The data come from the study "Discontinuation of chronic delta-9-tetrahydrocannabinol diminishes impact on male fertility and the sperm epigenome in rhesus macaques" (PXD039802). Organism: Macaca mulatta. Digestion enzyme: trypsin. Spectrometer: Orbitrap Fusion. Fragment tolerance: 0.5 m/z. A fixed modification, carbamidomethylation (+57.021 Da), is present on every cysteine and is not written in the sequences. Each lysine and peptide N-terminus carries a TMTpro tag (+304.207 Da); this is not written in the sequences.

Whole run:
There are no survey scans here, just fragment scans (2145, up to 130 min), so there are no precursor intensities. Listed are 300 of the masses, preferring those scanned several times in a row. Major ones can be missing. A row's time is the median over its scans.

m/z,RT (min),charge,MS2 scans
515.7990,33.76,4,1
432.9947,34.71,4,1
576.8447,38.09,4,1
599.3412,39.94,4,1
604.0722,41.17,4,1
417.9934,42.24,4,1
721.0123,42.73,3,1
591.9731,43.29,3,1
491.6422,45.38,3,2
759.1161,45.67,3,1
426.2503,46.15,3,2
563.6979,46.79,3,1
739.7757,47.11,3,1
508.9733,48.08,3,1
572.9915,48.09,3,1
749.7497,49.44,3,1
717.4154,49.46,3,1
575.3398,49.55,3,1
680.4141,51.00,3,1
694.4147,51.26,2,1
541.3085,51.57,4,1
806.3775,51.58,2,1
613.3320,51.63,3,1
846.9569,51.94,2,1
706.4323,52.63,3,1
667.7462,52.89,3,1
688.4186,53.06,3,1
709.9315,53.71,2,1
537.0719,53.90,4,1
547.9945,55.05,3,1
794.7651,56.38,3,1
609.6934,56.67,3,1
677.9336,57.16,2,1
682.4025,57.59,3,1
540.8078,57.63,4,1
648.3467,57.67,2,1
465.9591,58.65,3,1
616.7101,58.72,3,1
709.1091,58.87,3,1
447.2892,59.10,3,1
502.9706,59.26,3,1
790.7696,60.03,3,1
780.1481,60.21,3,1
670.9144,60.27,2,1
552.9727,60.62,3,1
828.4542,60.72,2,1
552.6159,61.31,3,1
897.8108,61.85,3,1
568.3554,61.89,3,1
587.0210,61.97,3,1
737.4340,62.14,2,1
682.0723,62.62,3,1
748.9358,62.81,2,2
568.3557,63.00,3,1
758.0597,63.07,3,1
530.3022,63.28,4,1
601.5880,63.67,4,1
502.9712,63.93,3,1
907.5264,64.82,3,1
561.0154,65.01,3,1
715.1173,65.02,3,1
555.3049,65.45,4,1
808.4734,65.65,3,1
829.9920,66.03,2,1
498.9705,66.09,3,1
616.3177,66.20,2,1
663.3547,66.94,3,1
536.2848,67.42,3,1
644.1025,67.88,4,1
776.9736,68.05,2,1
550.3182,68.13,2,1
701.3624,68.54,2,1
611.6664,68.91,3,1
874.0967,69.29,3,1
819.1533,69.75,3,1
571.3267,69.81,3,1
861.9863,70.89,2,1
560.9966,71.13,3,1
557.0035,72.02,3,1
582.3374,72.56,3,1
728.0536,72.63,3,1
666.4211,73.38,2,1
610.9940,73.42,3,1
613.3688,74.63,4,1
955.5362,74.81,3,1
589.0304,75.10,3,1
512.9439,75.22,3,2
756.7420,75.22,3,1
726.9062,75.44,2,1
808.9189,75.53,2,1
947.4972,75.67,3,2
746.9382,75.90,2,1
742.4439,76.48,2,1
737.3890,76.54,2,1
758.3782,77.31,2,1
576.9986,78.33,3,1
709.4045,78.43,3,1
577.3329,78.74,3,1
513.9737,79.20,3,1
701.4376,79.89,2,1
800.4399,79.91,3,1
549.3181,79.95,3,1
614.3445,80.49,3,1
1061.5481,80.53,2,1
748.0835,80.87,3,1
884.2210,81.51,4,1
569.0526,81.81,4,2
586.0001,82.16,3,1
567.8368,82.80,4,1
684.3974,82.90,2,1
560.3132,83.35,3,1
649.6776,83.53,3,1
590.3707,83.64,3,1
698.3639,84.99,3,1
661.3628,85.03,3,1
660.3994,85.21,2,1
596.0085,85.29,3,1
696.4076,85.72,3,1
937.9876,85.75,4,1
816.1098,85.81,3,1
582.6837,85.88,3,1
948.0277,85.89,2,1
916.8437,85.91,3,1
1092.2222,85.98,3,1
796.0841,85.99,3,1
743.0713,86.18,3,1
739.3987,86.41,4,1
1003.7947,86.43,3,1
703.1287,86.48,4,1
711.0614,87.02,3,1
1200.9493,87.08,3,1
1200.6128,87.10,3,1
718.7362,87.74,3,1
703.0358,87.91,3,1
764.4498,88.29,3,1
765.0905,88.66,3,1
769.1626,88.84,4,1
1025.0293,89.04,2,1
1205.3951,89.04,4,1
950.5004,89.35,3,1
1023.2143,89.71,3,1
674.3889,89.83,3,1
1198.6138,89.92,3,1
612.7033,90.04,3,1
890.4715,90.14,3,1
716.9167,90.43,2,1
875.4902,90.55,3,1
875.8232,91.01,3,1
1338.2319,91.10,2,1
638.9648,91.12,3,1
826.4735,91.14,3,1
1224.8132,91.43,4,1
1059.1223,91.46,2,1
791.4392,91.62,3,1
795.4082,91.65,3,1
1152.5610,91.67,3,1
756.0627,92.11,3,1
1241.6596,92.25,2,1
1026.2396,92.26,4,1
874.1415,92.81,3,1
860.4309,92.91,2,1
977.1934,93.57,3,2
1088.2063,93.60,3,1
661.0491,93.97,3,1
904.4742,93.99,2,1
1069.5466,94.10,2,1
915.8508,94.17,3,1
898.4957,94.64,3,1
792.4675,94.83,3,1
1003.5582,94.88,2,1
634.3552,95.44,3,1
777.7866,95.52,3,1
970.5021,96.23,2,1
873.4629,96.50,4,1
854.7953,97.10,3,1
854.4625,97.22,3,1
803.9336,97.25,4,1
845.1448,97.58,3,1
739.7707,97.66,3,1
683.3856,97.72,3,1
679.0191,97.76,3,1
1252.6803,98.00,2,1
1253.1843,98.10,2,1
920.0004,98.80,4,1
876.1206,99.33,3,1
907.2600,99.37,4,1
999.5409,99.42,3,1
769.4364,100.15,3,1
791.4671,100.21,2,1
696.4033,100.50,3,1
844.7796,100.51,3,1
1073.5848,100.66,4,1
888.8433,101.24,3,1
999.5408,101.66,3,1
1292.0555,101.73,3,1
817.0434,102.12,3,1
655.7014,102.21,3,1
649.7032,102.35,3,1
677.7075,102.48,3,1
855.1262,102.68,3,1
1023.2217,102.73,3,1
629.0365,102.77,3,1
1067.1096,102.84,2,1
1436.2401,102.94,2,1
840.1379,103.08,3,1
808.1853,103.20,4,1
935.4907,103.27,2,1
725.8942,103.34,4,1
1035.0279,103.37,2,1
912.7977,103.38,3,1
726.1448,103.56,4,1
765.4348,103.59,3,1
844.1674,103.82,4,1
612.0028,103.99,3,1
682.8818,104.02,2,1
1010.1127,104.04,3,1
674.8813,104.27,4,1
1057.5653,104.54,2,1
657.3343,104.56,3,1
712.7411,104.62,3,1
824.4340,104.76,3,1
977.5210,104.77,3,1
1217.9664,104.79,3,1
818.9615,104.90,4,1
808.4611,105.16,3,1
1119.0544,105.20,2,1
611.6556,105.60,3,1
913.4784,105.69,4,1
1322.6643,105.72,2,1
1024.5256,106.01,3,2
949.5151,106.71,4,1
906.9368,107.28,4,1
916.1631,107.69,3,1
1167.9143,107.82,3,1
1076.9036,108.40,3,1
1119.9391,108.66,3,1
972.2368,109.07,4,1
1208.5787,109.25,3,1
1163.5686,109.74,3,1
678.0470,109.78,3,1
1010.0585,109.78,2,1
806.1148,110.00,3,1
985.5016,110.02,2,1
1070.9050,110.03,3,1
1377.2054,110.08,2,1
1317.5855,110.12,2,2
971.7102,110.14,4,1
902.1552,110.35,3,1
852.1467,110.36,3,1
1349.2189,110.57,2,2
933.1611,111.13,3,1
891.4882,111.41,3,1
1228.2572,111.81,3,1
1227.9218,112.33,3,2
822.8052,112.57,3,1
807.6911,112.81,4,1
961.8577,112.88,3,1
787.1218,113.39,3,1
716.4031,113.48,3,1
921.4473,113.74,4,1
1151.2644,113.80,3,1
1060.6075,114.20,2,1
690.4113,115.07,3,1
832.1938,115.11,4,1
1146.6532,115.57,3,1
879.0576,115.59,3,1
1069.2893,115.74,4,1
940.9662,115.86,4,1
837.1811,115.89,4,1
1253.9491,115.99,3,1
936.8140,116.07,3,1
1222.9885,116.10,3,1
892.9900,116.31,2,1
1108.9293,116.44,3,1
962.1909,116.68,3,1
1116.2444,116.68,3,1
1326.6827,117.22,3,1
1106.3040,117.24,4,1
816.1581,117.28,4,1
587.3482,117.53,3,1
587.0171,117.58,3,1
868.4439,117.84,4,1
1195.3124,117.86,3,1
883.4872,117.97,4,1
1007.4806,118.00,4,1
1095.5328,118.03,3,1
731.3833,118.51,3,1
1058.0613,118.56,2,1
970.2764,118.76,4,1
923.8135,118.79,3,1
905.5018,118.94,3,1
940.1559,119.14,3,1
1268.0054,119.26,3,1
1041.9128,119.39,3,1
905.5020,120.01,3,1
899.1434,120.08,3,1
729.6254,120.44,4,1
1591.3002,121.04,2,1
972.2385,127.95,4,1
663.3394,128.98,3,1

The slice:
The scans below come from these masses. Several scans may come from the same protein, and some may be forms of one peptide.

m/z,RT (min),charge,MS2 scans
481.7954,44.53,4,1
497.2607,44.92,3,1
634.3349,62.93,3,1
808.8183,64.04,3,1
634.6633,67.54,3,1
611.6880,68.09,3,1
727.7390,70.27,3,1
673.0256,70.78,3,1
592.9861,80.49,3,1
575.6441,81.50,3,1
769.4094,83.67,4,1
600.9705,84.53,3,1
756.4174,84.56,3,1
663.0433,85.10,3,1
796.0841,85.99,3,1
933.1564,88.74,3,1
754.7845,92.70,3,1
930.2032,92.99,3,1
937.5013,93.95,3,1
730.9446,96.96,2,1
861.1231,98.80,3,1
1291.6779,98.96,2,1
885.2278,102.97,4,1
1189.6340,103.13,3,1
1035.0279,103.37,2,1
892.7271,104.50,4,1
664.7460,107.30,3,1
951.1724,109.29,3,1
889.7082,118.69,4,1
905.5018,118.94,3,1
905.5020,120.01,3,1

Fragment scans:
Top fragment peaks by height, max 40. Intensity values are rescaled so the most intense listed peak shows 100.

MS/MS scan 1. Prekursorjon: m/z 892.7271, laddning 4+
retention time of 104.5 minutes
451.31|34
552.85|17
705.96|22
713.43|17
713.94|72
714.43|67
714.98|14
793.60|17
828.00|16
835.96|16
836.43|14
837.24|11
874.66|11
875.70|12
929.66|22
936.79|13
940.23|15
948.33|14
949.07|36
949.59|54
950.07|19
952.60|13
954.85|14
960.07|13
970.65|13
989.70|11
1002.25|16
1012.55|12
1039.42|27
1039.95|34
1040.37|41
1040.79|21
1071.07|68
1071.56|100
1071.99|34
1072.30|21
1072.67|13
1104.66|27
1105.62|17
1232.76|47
Potential peptides:
- ACPSHQPDISSGLELPFPPGAPTLDNIK with an M+1 precursor 0.85
- anything else 0.15
Ion assignments: 451.31 y1; 552.85 y7^2+; 713.94 y11^2+; 793.60 y4; 828.00 b13^2+; 835.96 y13^2+; 940.23 b15-H2O^2+; 949.07 b15^2+; 989.70 y6-H2O; 1071.07 b17^2+; 1104.66 y7; 1105.62 y7 iso1; 1232.76 y9

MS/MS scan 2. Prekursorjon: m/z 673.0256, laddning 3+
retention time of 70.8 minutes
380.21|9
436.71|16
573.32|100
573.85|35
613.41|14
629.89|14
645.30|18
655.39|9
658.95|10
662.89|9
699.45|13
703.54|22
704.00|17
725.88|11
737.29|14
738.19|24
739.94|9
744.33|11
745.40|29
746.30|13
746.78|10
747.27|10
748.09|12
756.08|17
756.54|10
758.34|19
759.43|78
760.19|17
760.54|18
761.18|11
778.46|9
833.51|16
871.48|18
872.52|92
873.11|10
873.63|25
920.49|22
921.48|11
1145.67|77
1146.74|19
Potential peptides:
- GPWNLPQSGYSHLTR 0.99
Ion assignments: 573.32 y10^2+; 613.41 y5; 629.89 y11^2+; 645.30 b3; 759.43 b4; 833.51 y7; 871.48 b13^2+; 872.52 b5; 920.49 y8; 921.48 y8 iso1; 1145.67 y10; 1146.74 y10 iso1

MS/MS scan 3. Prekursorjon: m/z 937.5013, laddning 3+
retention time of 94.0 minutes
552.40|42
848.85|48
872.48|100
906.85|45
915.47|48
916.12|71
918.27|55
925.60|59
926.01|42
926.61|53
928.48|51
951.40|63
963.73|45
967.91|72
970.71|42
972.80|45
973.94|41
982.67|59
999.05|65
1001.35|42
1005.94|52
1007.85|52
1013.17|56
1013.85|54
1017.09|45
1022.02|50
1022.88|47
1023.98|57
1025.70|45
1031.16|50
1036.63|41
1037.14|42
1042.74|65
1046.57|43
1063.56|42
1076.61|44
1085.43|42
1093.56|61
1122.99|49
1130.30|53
Potential peptides:
- DLLLTSSYLSDSSFTGEHTK with an M+1 precursor 0.60
- anything else 0.40
Ion assignments: 552.40 y2; 967.91 b15^2+

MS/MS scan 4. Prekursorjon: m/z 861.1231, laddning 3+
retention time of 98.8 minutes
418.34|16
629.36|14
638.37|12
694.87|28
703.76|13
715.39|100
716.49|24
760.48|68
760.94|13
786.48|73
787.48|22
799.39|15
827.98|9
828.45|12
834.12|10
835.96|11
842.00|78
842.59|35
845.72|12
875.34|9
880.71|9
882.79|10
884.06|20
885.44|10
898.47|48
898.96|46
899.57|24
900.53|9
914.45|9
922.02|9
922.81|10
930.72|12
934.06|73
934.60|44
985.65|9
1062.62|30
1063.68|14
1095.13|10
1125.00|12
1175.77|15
Potential peptides:
- LPQGCGEQTMIYLAPTLAASR 0.90
Ion assignments: 418.34 b1; 694.87 b10-H2O^2+; 715.39 y7; 716.49 y7 iso1; 760.48 b11^2+; 786.48 y8; 787.48 y8 iso1; 842.00 b12^2+; 898.47 b13^2+; 899.57 y9; 934.06 b14^2+; 1062.62 y10; 1063.68 y10 iso1; 1125.00 b18^2+; 1175.77 y11

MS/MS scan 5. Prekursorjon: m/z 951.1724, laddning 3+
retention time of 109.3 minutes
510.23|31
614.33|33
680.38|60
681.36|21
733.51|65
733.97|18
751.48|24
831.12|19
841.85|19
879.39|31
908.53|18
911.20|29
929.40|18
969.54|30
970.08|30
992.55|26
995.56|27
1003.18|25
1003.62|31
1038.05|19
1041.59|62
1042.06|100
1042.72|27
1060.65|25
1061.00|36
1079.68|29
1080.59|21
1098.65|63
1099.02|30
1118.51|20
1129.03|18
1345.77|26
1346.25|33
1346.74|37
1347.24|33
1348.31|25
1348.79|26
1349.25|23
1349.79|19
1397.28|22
Potential peptides:
- ALMLCEGLFVADATDFEGRK 0.60
- anything else 0.40
Ion assignments: 614.33 y8^2+; 733.51 b4; 1079.68 b7; 1080.59 b7 iso1

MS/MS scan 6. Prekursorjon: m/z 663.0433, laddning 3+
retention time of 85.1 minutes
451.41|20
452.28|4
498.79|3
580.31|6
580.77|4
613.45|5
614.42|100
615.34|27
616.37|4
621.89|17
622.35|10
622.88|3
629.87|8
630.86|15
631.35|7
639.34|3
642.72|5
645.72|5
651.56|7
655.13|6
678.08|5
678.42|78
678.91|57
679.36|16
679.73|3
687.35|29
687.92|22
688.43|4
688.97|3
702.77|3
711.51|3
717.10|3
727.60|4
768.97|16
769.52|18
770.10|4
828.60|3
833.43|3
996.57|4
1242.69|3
Potential peptides:
- EISQAYYTIYK 0.99
Ion assignments: 451.41 y1; 452.28 y1 iso1; 498.79 b6^2+; 580.31 b7^2+; 613.45 y7^2+; 614.42 y2; 615.34 y2 iso1; 621.89 b8-H2O^2+; 630.86 b8^2+; 678.42 b9-H2O^2+; 687.35 b9^2+; 727.60 y3; 828.60 y4; 833.43 b5; 996.57 b6; 1242.69 b8-H2O

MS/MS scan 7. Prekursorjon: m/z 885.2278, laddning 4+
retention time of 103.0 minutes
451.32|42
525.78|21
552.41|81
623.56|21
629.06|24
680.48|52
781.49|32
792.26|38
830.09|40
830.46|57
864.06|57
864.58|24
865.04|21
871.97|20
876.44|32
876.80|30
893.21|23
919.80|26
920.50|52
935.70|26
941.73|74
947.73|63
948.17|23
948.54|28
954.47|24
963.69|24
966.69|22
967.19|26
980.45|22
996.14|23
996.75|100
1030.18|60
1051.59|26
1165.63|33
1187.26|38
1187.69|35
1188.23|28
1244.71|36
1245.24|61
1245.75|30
Potential peptides:
- SPDEVLESIYGLM[Oxidation]EGKDPATTGATK 0.90
Ion assignments: 451.32 y1; 525.78 y8^2+; 552.41 y2; 623.56 y3; 680.48 y4; 781.49 y5; 864.58 y6-H2O; 1165.63 y9; 1187.26 b16^2+; 1244.71 b17^2+

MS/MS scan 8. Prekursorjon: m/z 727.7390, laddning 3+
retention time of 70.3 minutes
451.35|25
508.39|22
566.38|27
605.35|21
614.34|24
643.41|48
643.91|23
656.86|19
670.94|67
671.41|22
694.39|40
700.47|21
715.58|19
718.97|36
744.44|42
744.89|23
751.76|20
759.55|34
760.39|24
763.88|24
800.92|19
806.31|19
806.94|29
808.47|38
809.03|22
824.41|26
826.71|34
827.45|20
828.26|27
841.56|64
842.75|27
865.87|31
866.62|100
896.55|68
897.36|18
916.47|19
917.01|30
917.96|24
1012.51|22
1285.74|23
Potential peptides:
- QTPQHPSFLFQDK 0.99
Ion assignments: 451.35 y1; 566.38 y2; 605.35 b8-H2O^2+; 614.34 b8^2+ or b3-NH3; 643.41 y8^2+; 670.94 b9^2+; 694.39 y3; 744.44 b10^2+; 759.55 b4; 808.47 b11^2+; 824.41 y11^2+ or y4-NH3; 841.56 y4; 842.75 y4 iso1; 865.87 b12^2+; 896.55 b5; 897.36 b5 iso1; 1285.74 y8

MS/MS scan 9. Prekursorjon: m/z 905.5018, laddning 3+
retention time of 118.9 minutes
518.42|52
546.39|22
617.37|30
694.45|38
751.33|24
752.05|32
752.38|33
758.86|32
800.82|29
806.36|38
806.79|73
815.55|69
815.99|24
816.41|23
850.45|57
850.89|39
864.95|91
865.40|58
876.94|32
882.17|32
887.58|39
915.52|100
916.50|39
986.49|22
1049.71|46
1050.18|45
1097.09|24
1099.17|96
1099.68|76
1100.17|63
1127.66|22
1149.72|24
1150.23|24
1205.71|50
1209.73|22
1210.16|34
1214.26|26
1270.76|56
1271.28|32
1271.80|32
Potential peptides:
- AAVPAWEAVGMEIVAGQLVTEIR 0.90
Ion assignments: 518.42 y4 or a3; 546.39 b3; 617.37 y5; 694.45 b11^2+; 758.86 b12^2+ or y14^2+; 815.55 b13^2+; 864.95 b14^2+; 915.52 y8; 916.50 y8 iso1; 986.49 y9; 1049.71 b18^2+; 1099.17 b19^2+; 1149.72 b20^2+; 1214.26 b21^2+; 1270.76 b22^2+

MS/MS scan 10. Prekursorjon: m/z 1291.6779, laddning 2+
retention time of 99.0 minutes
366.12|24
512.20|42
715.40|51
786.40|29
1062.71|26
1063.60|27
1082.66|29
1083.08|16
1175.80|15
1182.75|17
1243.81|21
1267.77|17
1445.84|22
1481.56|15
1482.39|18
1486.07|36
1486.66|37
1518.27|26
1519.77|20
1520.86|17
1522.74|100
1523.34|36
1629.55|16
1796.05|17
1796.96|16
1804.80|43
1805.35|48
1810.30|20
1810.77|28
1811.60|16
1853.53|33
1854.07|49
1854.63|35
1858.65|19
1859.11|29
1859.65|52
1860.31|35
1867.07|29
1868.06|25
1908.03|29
Potential peptides:
- LPQGCGEQTMIYLAPTLAASR with an M+1 precursor 0.70
- anything else 0.30
Ion assignments: 715.40 y7; 786.40 y8; 1062.71 y10; 1082.66 y20^2+; 1175.80 y11; 1519.77 b11; 1520.86 b11 iso1; 1796.05 b13; 1796.96 b13 iso1; 1867.07 b14; 1868.06 b14 iso1

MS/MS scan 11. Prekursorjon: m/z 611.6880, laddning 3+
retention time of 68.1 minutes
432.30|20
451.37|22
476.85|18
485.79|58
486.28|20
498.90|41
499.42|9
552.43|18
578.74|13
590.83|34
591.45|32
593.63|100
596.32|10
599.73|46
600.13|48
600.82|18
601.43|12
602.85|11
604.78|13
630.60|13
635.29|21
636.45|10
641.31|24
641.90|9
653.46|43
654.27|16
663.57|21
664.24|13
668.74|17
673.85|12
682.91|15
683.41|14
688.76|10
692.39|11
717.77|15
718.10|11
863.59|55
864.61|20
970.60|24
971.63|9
Potential peptides:
- YGQPLPGYTTK 0.98
Ion assignments: 432.30 b5^2+; 451.37 y1; 485.79 y6^2+; 552.43 y2; 590.83 b8^2+ or y8^2+; 641.31 b9^2+; 653.46 y3; 654.27 y3 iso1; 863.59 b5; 864.61 b5 iso1; 970.60 y6; 971.63 y6 iso1

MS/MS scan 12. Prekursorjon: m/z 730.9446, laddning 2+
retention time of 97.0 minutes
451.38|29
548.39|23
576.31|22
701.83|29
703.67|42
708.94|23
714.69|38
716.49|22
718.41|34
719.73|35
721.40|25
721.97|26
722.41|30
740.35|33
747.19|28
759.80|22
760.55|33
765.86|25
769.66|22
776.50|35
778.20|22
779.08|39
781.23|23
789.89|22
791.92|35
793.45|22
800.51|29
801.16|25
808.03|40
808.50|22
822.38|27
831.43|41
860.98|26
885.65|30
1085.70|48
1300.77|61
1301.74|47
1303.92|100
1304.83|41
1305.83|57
Potential peptides:
- AAEAALQTLLR 0.90
Ion assignments: 548.39 a3; 576.31 b3; 718.41 b5; 721.97 prec-H2O^2+; 831.43 b6; 885.65 y8; 1085.70 y10

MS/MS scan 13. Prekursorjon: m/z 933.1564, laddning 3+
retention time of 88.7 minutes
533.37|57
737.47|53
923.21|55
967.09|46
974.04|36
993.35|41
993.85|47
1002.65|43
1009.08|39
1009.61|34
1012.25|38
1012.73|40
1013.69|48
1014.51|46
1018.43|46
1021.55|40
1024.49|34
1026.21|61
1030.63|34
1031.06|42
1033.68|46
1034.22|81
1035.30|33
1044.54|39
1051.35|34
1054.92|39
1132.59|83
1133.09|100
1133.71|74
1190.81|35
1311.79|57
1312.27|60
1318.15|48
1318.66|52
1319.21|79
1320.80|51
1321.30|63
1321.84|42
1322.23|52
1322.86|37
Potential peptides: no reliable match

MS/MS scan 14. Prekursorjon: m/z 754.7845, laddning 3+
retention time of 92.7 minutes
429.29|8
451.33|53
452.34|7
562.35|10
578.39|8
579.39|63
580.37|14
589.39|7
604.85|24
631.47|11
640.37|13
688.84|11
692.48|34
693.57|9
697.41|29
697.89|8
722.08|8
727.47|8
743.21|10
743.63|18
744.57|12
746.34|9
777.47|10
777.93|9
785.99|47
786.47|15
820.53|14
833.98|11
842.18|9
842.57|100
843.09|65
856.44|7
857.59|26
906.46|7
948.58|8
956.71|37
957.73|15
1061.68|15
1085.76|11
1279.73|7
Potential peptides:
- VNILLVENDQQLQK 0.99
Ion assignments: 429.29 b5^2+; 451.33 y1; 452.34 y1 iso1; 562.35 y2-NH3; 579.39 y2; 580.37 y2 iso1; 589.39 y7^2+; 631.47 b3; 692.48 y3; 693.57 y3 iso1; 722.08 b10^2+; 727.47 b4-NH3; 785.99 b11^2+; 820.53 y4; 833.98 b12-H2O^2+ or b12-NH3^2+; 842.57 b12^2+; 857.59 b5; 906.46 b13^2+; 948.58 y5; 956.71 b6; 957.73 b6 iso1; 1085.76 b7

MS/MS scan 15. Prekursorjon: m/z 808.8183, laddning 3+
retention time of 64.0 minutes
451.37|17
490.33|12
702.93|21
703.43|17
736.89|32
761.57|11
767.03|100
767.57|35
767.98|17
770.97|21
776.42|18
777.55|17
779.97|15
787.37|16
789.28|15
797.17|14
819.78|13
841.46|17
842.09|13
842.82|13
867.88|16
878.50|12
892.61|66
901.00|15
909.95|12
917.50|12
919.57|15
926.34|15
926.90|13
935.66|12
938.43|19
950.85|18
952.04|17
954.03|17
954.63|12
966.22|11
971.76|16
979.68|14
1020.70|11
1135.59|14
Potential peptides:
- KELPSLQQPSEQK 0.65
- anything else 0.35
Ion assignments: 451.37 y1; 490.33 b3^2+; 702.93 b7^2+; 767.03 b8^2+; 779.97 y11^2+; 892.61 y5; 979.68 b3; 1020.70 y6

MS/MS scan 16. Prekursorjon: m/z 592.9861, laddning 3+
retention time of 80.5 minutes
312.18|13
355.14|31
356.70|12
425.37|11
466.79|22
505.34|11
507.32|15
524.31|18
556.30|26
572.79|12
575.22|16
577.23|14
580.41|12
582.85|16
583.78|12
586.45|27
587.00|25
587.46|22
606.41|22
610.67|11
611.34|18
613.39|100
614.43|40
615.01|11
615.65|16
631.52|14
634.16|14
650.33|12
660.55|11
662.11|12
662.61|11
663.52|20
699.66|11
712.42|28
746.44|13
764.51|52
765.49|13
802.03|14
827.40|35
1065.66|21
Potential peptides:
- SLTGTWDVGMLHR 0.99
Ion assignments: 312.18 y2; 356.70 y6^2+; 425.37 y3; 466.79 b6-H2O^2+; 505.34 b2; 507.32 y8^2+; 524.31 b7-H2O^2+; 556.30 y4; 582.85 b8^2+; 586.45 y10^2+; 606.41 b3; 611.34 b9^2+; 613.39 y5; 614.43 y5 iso1; 663.52 b4; 712.42 y6; 746.44 b5-H2O; 764.51 b5; 765.49 b5 iso1; 802.03 b12^2+; 827.40 y7; 1065.66 b7

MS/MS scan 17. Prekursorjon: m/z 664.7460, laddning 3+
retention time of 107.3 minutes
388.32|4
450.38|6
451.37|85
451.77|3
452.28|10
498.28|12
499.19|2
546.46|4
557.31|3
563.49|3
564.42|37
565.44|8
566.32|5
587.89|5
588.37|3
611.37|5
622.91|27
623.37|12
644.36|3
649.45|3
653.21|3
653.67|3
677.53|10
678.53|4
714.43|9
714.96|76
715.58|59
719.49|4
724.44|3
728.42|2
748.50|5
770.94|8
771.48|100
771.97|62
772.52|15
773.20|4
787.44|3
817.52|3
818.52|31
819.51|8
Potential peptides:
- SDLVVPSELALLK 0.99
Ion assignments: 451.37 y1; 546.46 y2-H2O; 564.42 y2; 565.44 y2 iso1; 587.89 y8^2+; 622.91 b9^2+; 677.53 y3; 678.53 y3 iso1; 714.96 b11^2+; 719.49 b4; 748.50 y4; 771.48 b12^2+; 818.52 b5; 819.51 b5 iso1

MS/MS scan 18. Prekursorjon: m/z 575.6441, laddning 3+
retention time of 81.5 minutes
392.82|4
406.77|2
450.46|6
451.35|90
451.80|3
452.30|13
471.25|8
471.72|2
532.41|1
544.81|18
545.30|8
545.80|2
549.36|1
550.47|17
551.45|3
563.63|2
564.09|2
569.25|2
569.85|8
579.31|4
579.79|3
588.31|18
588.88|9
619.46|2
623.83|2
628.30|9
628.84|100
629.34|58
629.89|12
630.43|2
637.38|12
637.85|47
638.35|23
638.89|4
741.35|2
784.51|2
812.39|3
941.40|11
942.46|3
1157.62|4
Potential peptides:
- FCEAEFSVK 0.99
Ion assignments: 392.82 y4^2+; 406.77 b4^2+; 451.35 y1; 471.25 b5^2+; 544.81 b6^2+; 550.47 y2; 551.45 y2 iso1; 569.85 prec-H2O^3+; 579.31 b7-H2O^2+; 588.31 b7^2+; 619.46 y3-H2O; 628.30 y8-H2O^2+; 637.38 y3 or y8^2+; 741.35 b3; 784.51 y4; 812.39 b4; 941.40 b5; 942.46 b5 iso1; 1157.62 b7-H2O

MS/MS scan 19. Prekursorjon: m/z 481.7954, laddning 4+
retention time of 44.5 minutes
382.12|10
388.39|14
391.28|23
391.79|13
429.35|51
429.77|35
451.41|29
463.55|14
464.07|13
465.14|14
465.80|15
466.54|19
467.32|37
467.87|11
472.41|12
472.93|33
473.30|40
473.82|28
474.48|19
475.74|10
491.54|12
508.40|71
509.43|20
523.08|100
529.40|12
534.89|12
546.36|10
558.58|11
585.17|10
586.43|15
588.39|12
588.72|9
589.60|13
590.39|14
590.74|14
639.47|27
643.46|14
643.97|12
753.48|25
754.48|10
Potential peptides:
- SHKPLNMGK 0.95
Ion assignments: 429.35 b6^3+; 451.41 y1; 473.30 b7^3+; 508.40 y2; 509.43 y2 iso1; 529.40 b2; 586.43 b5^2+; 639.47 y3; 643.46 b6^2+; 753.48 y4; 754.48 y4 iso1

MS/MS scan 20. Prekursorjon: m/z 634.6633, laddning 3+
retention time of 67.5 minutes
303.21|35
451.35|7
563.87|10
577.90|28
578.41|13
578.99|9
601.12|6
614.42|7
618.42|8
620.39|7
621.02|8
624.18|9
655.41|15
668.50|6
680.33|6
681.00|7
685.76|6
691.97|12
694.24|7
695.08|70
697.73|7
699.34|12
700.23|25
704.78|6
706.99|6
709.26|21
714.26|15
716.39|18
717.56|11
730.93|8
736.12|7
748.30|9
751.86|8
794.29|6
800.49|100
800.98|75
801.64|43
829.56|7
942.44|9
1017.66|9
Potential peptides:
- VTPNLMGHLCGN[Deamidated]QR 0.98
Ion assignments: 303.21 y2; 577.90 b8^2+; 699.34 y12^2+ or b4-NH3; 714.26 b10^2+; 716.39 b4; 717.56 b4 iso1; 748.30 y6; 800.49 b12^2+; 829.56 b5; 942.44 y8; 1017.66 b7

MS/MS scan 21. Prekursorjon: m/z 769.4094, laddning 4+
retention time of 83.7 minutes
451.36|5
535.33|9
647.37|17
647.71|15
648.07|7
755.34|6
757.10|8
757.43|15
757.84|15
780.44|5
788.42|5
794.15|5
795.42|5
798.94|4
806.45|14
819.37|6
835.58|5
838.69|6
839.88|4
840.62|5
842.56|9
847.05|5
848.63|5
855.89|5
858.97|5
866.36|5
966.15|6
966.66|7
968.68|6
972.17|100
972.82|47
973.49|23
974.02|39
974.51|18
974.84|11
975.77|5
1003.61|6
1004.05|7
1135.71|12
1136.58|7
Potential peptides:
- AWEDTLDKYCDREYAVK 0.99
Ion assignments: 451.36 y1; 535.33 y6^2+; 647.37 y10^3+; 757.43 y13^3+; 788.42 b4-H2O; 806.45 b4; 842.56 b15^3+; 1003.61 b11^2+

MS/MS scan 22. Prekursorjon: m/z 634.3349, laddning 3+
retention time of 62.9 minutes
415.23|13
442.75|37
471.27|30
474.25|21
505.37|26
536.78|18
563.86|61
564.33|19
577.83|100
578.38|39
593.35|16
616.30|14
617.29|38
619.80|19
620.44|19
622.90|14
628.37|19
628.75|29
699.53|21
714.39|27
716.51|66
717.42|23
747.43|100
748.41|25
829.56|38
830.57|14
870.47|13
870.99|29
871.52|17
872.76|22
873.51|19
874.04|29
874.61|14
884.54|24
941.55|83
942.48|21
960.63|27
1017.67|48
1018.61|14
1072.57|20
Compared with scan 20, this peptide measures about 0.99 Da lighter. Shared peaks include that scan's b4, b5, b7, b8^2+ and b10^2+.
Potential peptides:
- VTPNLMGHLCGNQR 0.99
Ion assignments: 442.75 y7^2+; 471.27 y8^2+; 474.25 y4; 505.37 b2; 536.78 y9^2+; 577.83 b8^2+; 593.35 y10^2+; 616.30 y5-H2O; 617.29 y5-NH3; 628.37 prec-H2O^3+; 714.39 b10^2+; 716.51 b4; 717.42 b4 iso1; 747.43 y6; 748.41 y6 iso1; 829.56 b5; 830.57 b5 iso1; 884.54 y7; 941.55 y8; 942.48 y8 iso1; 960.63 b6; 1017.67 b7; 1018.61 b7 iso1; 1072.57 y9

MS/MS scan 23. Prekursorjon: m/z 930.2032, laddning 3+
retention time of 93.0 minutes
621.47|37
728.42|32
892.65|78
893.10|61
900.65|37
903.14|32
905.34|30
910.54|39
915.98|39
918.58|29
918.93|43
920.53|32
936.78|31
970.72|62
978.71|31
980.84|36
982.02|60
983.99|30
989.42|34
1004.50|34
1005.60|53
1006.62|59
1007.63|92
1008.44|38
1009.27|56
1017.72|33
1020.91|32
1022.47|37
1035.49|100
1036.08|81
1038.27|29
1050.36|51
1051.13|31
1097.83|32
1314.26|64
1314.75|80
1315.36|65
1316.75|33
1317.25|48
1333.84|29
Potential peptides:
- PFVELDTNLPANRVPAGLEK 0.90
Ion assignments: 728.42 y11^2+; 892.65 y14^2+; 918.58 y6; 1005.60 b6; 1006.62 y16^2+; 1017.72 y7; 1333.84 b9

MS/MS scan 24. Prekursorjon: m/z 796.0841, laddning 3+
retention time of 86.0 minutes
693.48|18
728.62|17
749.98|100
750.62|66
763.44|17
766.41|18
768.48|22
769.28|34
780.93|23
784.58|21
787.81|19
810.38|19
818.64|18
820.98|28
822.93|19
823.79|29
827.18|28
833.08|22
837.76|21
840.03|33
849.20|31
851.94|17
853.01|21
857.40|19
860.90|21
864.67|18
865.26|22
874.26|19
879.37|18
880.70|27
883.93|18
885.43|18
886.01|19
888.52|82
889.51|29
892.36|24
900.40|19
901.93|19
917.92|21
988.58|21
Potential peptides:
- QHVVYGPWNLPQSGYSHL 0.45
- anything else 0.55
Ion assignments: 693.48 b9^2+; 728.62 y13^2+; 749.98 b10^2+; 768.48 b4; 888.52 y8; 889.51 y8 iso1; 988.58 b6

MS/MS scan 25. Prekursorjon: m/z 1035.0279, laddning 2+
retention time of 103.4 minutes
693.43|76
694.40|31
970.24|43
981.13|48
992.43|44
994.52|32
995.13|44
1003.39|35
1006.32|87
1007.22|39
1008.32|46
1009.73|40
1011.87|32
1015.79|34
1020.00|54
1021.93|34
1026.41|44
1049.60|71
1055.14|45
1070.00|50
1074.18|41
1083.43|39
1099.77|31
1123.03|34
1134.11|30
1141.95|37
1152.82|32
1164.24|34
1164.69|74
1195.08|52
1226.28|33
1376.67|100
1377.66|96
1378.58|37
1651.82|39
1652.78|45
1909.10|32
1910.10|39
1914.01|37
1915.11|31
Potential peptides:
- LFQPDDTCIISGWGR 0.65
- anything else 0.35
Ion assignments: 693.43 b3; 694.40 b3 iso1; 1026.41 prec-H2O^2+; 1049.60 y9; 1164.69 y10; 1376.67 y12; 1377.66 y12 iso1; 1651.82 y14; 1652.78 y14 iso1

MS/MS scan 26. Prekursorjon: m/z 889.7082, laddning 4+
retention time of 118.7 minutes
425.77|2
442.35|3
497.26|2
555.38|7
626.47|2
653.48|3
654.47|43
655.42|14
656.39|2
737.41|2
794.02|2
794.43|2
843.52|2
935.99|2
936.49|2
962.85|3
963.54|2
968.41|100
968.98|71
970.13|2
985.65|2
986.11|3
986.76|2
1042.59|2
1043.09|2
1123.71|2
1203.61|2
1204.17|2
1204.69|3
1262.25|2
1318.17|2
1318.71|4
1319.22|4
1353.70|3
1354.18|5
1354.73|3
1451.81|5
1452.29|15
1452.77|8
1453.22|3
Potential peptides:
- HLVPVANDCYIVLLDQDTNLMHSIWER 0.90
Ion assignments: 442.35 b1; 555.38 b2; 654.47 b3; 655.42 b3 iso1; 794.02 b11^2+; 968.41 y24^3+; 1318.17 y21^2+; 1353.70 y22^2+; 1451.81 y24^2+

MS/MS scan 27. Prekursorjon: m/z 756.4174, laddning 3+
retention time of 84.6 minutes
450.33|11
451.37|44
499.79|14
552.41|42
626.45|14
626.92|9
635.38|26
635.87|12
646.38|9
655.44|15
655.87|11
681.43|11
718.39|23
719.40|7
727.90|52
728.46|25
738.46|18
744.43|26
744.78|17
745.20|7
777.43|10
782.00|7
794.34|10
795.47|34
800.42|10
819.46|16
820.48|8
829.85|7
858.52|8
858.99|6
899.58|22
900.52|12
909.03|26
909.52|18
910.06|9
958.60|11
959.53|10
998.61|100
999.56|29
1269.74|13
Potential peptides:
- CYTAVVPLTYGGETK 0.99
Ion assignments: 451.37 y1; 499.79 b6^2+; 552.41 y2; 626.45 y9-H2O^2+; 635.38 y9^2+; 646.38 b9-H2O^2+; 655.44 b9^2+; 681.43 y3; 727.90 b10-H2O^2+; 738.46 y4; 777.43 y5-H2O; 794.34 b12^2+; 795.47 y5; 800.42 b4; 858.52 b13^2+; 899.58 b5; 900.52 b5 iso1; 909.03 b14^2+; 958.60 y6; 998.61 b6; 999.56 b6 iso1; 1269.74 y9

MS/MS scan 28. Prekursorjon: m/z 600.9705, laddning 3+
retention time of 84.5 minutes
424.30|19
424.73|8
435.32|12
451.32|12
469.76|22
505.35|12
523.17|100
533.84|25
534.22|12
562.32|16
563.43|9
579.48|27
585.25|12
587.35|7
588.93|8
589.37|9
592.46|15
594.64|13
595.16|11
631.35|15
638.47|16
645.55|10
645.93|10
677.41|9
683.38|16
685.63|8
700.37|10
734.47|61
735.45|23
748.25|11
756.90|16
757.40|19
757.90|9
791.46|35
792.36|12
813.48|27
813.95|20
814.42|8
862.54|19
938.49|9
Potential peptides:
- ILTCM[Oxidation]QGMEEIR 0.90
Ion assignments: 505.35 y8^2+; 585.25 y9^2+; 595.16 prec-H2O^3+; 677.41 y5; 734.47 y6; 735.45 y6 iso1; 757.40 b10^2+; 813.95 b11^2+; 862.54 y7

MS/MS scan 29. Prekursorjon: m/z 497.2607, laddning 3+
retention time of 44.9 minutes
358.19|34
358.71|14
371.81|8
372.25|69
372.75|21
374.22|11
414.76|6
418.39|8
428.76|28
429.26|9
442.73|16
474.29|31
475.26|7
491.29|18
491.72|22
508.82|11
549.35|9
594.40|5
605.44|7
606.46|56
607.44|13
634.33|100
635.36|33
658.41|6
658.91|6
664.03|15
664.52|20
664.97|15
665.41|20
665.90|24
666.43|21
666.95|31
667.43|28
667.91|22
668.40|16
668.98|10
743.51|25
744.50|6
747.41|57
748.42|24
Relative to scan 22, the neutral mass is about 411.22 Da lighter. The peaks in common include scan 22's y4, y6 and y7^2+. Moved by the same mass, divided by the ion's charge: scan 22's b5 to 418.39 (b1 here), b6 to 549.35 (b2 here), b7 to 606.46 (b3 here), b8^2+ to 372.25 (b4^2+ here), b10^2+ to 508.82 (b6^2+ here).
Potential peptides:
- LMGHLCGNQR 0.99
Ion assignments: 358.19 y9^3+; 372.25 b4^2+; 374.22 y6^2+; 418.39 b1; 428.76 b5^2+; 442.73 y7^2+; 474.29 y4; 475.26 y4 iso1; 508.82 b6^2+; 549.35 b2; 594.40 b8^2+; 606.46 b3; 607.44 b3 iso1; 634.33 y5; 635.36 y5 iso1; 658.41 b9^2+; 743.51 b4; 744.50 b4 iso1; 747.41 y6; 748.42 y6 iso1

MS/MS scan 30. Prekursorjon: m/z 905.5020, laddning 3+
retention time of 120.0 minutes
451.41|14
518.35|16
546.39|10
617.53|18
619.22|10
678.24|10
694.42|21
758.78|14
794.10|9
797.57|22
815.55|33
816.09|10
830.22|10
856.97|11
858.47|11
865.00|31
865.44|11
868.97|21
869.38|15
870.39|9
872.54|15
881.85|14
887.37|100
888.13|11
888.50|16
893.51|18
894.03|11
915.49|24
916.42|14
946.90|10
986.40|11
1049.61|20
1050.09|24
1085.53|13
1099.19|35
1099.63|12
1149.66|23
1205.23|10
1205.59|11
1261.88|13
The same precursor as scan 9. Shared peaks include that scan's b13^2+, b14^2+, b18^2+, b19^2+, b20^2+, y5, y8 and y9.
Potential peptides:
- AAVPAWEAVGMEIVAGQLVTEIR 0.90
Ion assignments: 518.35 y4 or a3; 546.39 b3; 617.53 y5; 694.42 b11^2+; 758.78 b12^2+ or y14^2+; 815.55 b13^2+; 858.47 y7; 865.00 b14^2+; 872.54 a6; 915.49 y8; 916.42 y8 iso1; 986.40 y9; 1049.61 b18^2+; 1085.53 y10; 1099.19 b19^2+; 1149.66 b20^2+; 1205.23 b21-H2O^2+; 1261.88 b22-H2O^2+

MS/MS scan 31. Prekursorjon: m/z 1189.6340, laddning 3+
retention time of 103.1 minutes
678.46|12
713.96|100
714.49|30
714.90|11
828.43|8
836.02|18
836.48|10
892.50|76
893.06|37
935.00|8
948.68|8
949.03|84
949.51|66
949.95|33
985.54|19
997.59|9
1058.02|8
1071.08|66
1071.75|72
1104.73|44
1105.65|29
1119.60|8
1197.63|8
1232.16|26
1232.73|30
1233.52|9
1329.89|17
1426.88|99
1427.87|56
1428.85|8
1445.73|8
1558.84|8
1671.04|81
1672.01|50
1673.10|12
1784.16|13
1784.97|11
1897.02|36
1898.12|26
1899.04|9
Potential peptides:
- ACPSHQPDISSGLELPFPPGAPTLDNIK 0.90
Ion assignments: 678.46 y3; 713.96 y11^2+; 836.02 y13^2+; 892.50 b14^2+ or y14^2+; 949.03 b15^2+; 985.54 b6; 997.59 b16^2+; 1071.08 b17^2+; 1104.73 y7; 1105.65 y7 iso1; 1119.60 b18^2+; 1197.63 b8; 1232.16 b21^2+; 1329.89 y10; 1426.88 y11; 1427.87 y11 iso1; 1558.84 b27^2+; 1671.04 y13; 1672.01 y13 iso1; 1784.16 y14; 1784.97 y14 iso1; 1897.02 b15; 1898.12 b15 iso1

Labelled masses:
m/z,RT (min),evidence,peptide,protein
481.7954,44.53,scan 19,SHKPLNMGK,Uncharacterized protein (A0A1D5Q2R8)
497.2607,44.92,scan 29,LMGHLCGNQR,ECM1
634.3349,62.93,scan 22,VTPNLMGHLCGNQR,ECM1
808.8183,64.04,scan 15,KELPSLQQPSEQK (uncertain),"ECM1, if the peptide is right"
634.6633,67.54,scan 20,VTPNLMGHLCGN[Deamidated]QR,ECM1
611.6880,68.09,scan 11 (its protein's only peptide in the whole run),YGQPLPGYTTK,IGFBP3 (rests on one peptide)
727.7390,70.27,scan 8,QTPQHPSFLFQDK,LGALS3BP
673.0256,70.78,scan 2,GPWNLPQSGYSHLTR,ECM1
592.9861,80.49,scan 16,SLTGTWDVGMLHR,Alpha-mannosidase (G7MSI5)
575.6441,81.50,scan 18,FCEAEFSVK,ECM1
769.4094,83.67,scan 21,AWEDTLDKYCDREYAVK,ECM1
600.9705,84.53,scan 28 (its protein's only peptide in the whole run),ILTCM[Oxidation]QGMEEIR,UBR1 (rests on one peptide)
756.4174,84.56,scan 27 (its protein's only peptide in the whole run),CYTAVVPLTYGGETK,JCHAIN (rests on one peptide)
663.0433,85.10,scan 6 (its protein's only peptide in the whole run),EISQAYYTIYK,ANXA3 (rests on one peptide)
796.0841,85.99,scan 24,QHVVYGPWNLPQSGYSHL (only a guess),"ECM1, if the peptide is right"
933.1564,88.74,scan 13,unknown,-
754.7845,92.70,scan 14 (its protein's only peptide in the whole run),VNILLVENDQQLQK,ACSBG2 (rests on one peptide)
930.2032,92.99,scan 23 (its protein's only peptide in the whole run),PFVELDTNLPANRVPAGLEK,DDT (rests on one peptide)
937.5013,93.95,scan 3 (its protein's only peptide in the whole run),DLLLTSSYLSDSSFTGEHTK with an M+1 precursor (uncertain),"Amino acid transporter heavy chain SLC3A2 (G7NCR8), if the peptide is right (rests on one peptide)"
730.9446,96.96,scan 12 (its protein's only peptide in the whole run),AAEAALQTLLR,MROH2B (rests on one peptide)
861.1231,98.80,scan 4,LPQGCGEQTMIYLAPTLAASR,Uncharacterized protein (A0A1D5Q2R8)
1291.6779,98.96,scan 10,LPQGCGEQTMIYLAPTLAASR with an M+1 precursor (uncertain),"Uncharacterized protein (A0A1D5Q2R8), if the peptide is right"
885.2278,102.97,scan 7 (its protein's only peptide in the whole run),SPDEVLESIYGLM[Oxidation]EGKDPATTGATK,TPPP2 (rests on one peptide)
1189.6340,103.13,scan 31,ACPSHQPDISSGLELPFPPGAPTLDNIK,ECM1
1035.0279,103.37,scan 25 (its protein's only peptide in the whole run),LFQPDDTCIISGWGR (uncertain),"CFI, if the peptide is right (rests on one peptide)"
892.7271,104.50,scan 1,ACPSHQPDISSGLELPFPPGAPTLDNIK with an M+1 precursor,ECM1
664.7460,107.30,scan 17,SDLVVPSELALLK,LGALS3BP
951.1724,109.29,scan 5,ALMLCEGLFVADATDFEGRK (uncertain),"LGALS3BP, if the peptide is right"
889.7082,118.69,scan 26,HLVPVANDCYIVLLDQDTNLMHSIWER,Alpha-mannosidase (G7MSI5)
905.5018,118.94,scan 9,AAVPAWEAVGMEIVAGQLVTEIR,Alpha-mannosidase (G7MSI5)
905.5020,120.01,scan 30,AAVPAWEAVGMEIVAGQLVTEIR,Alpha-mannosidase (G7MSI5)

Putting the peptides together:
- Scans 1, 2, 18, 20, 21, 22, 29 and 31: 6 peptides of Extracellular matrix protein 1 (ECM1, A0A5K1UPK1). These scans cover residues 218-232, 271-279, 310-337, 388-404 and 444-457 of its 567 residues. Scans 15 and 24 may belong here too.
- Scans 4 and 19: 2 peptides of Uncharacterized protein (LOC721200, A0A1D5Q2R8). These scans cover residues 614-622 and 1005-1025 of its 1743 residues. Scan 10 may belong here too.
- Scans 8 and 17: 2 peptides of Galectin-3-binding protein (LGALS3BP, A0A5F8ARF6). These scans cover residues 338-350 and 488-500 of its 611 residues. Scan 5 may belong here too.
- Scans 9, 16, 26 and 30: 3 peptides of Alpha-mannosidase (EGK_15552, G7MSI5). These scans cover residues 579-605, 642-664 and 954-966 of its 1009 residues.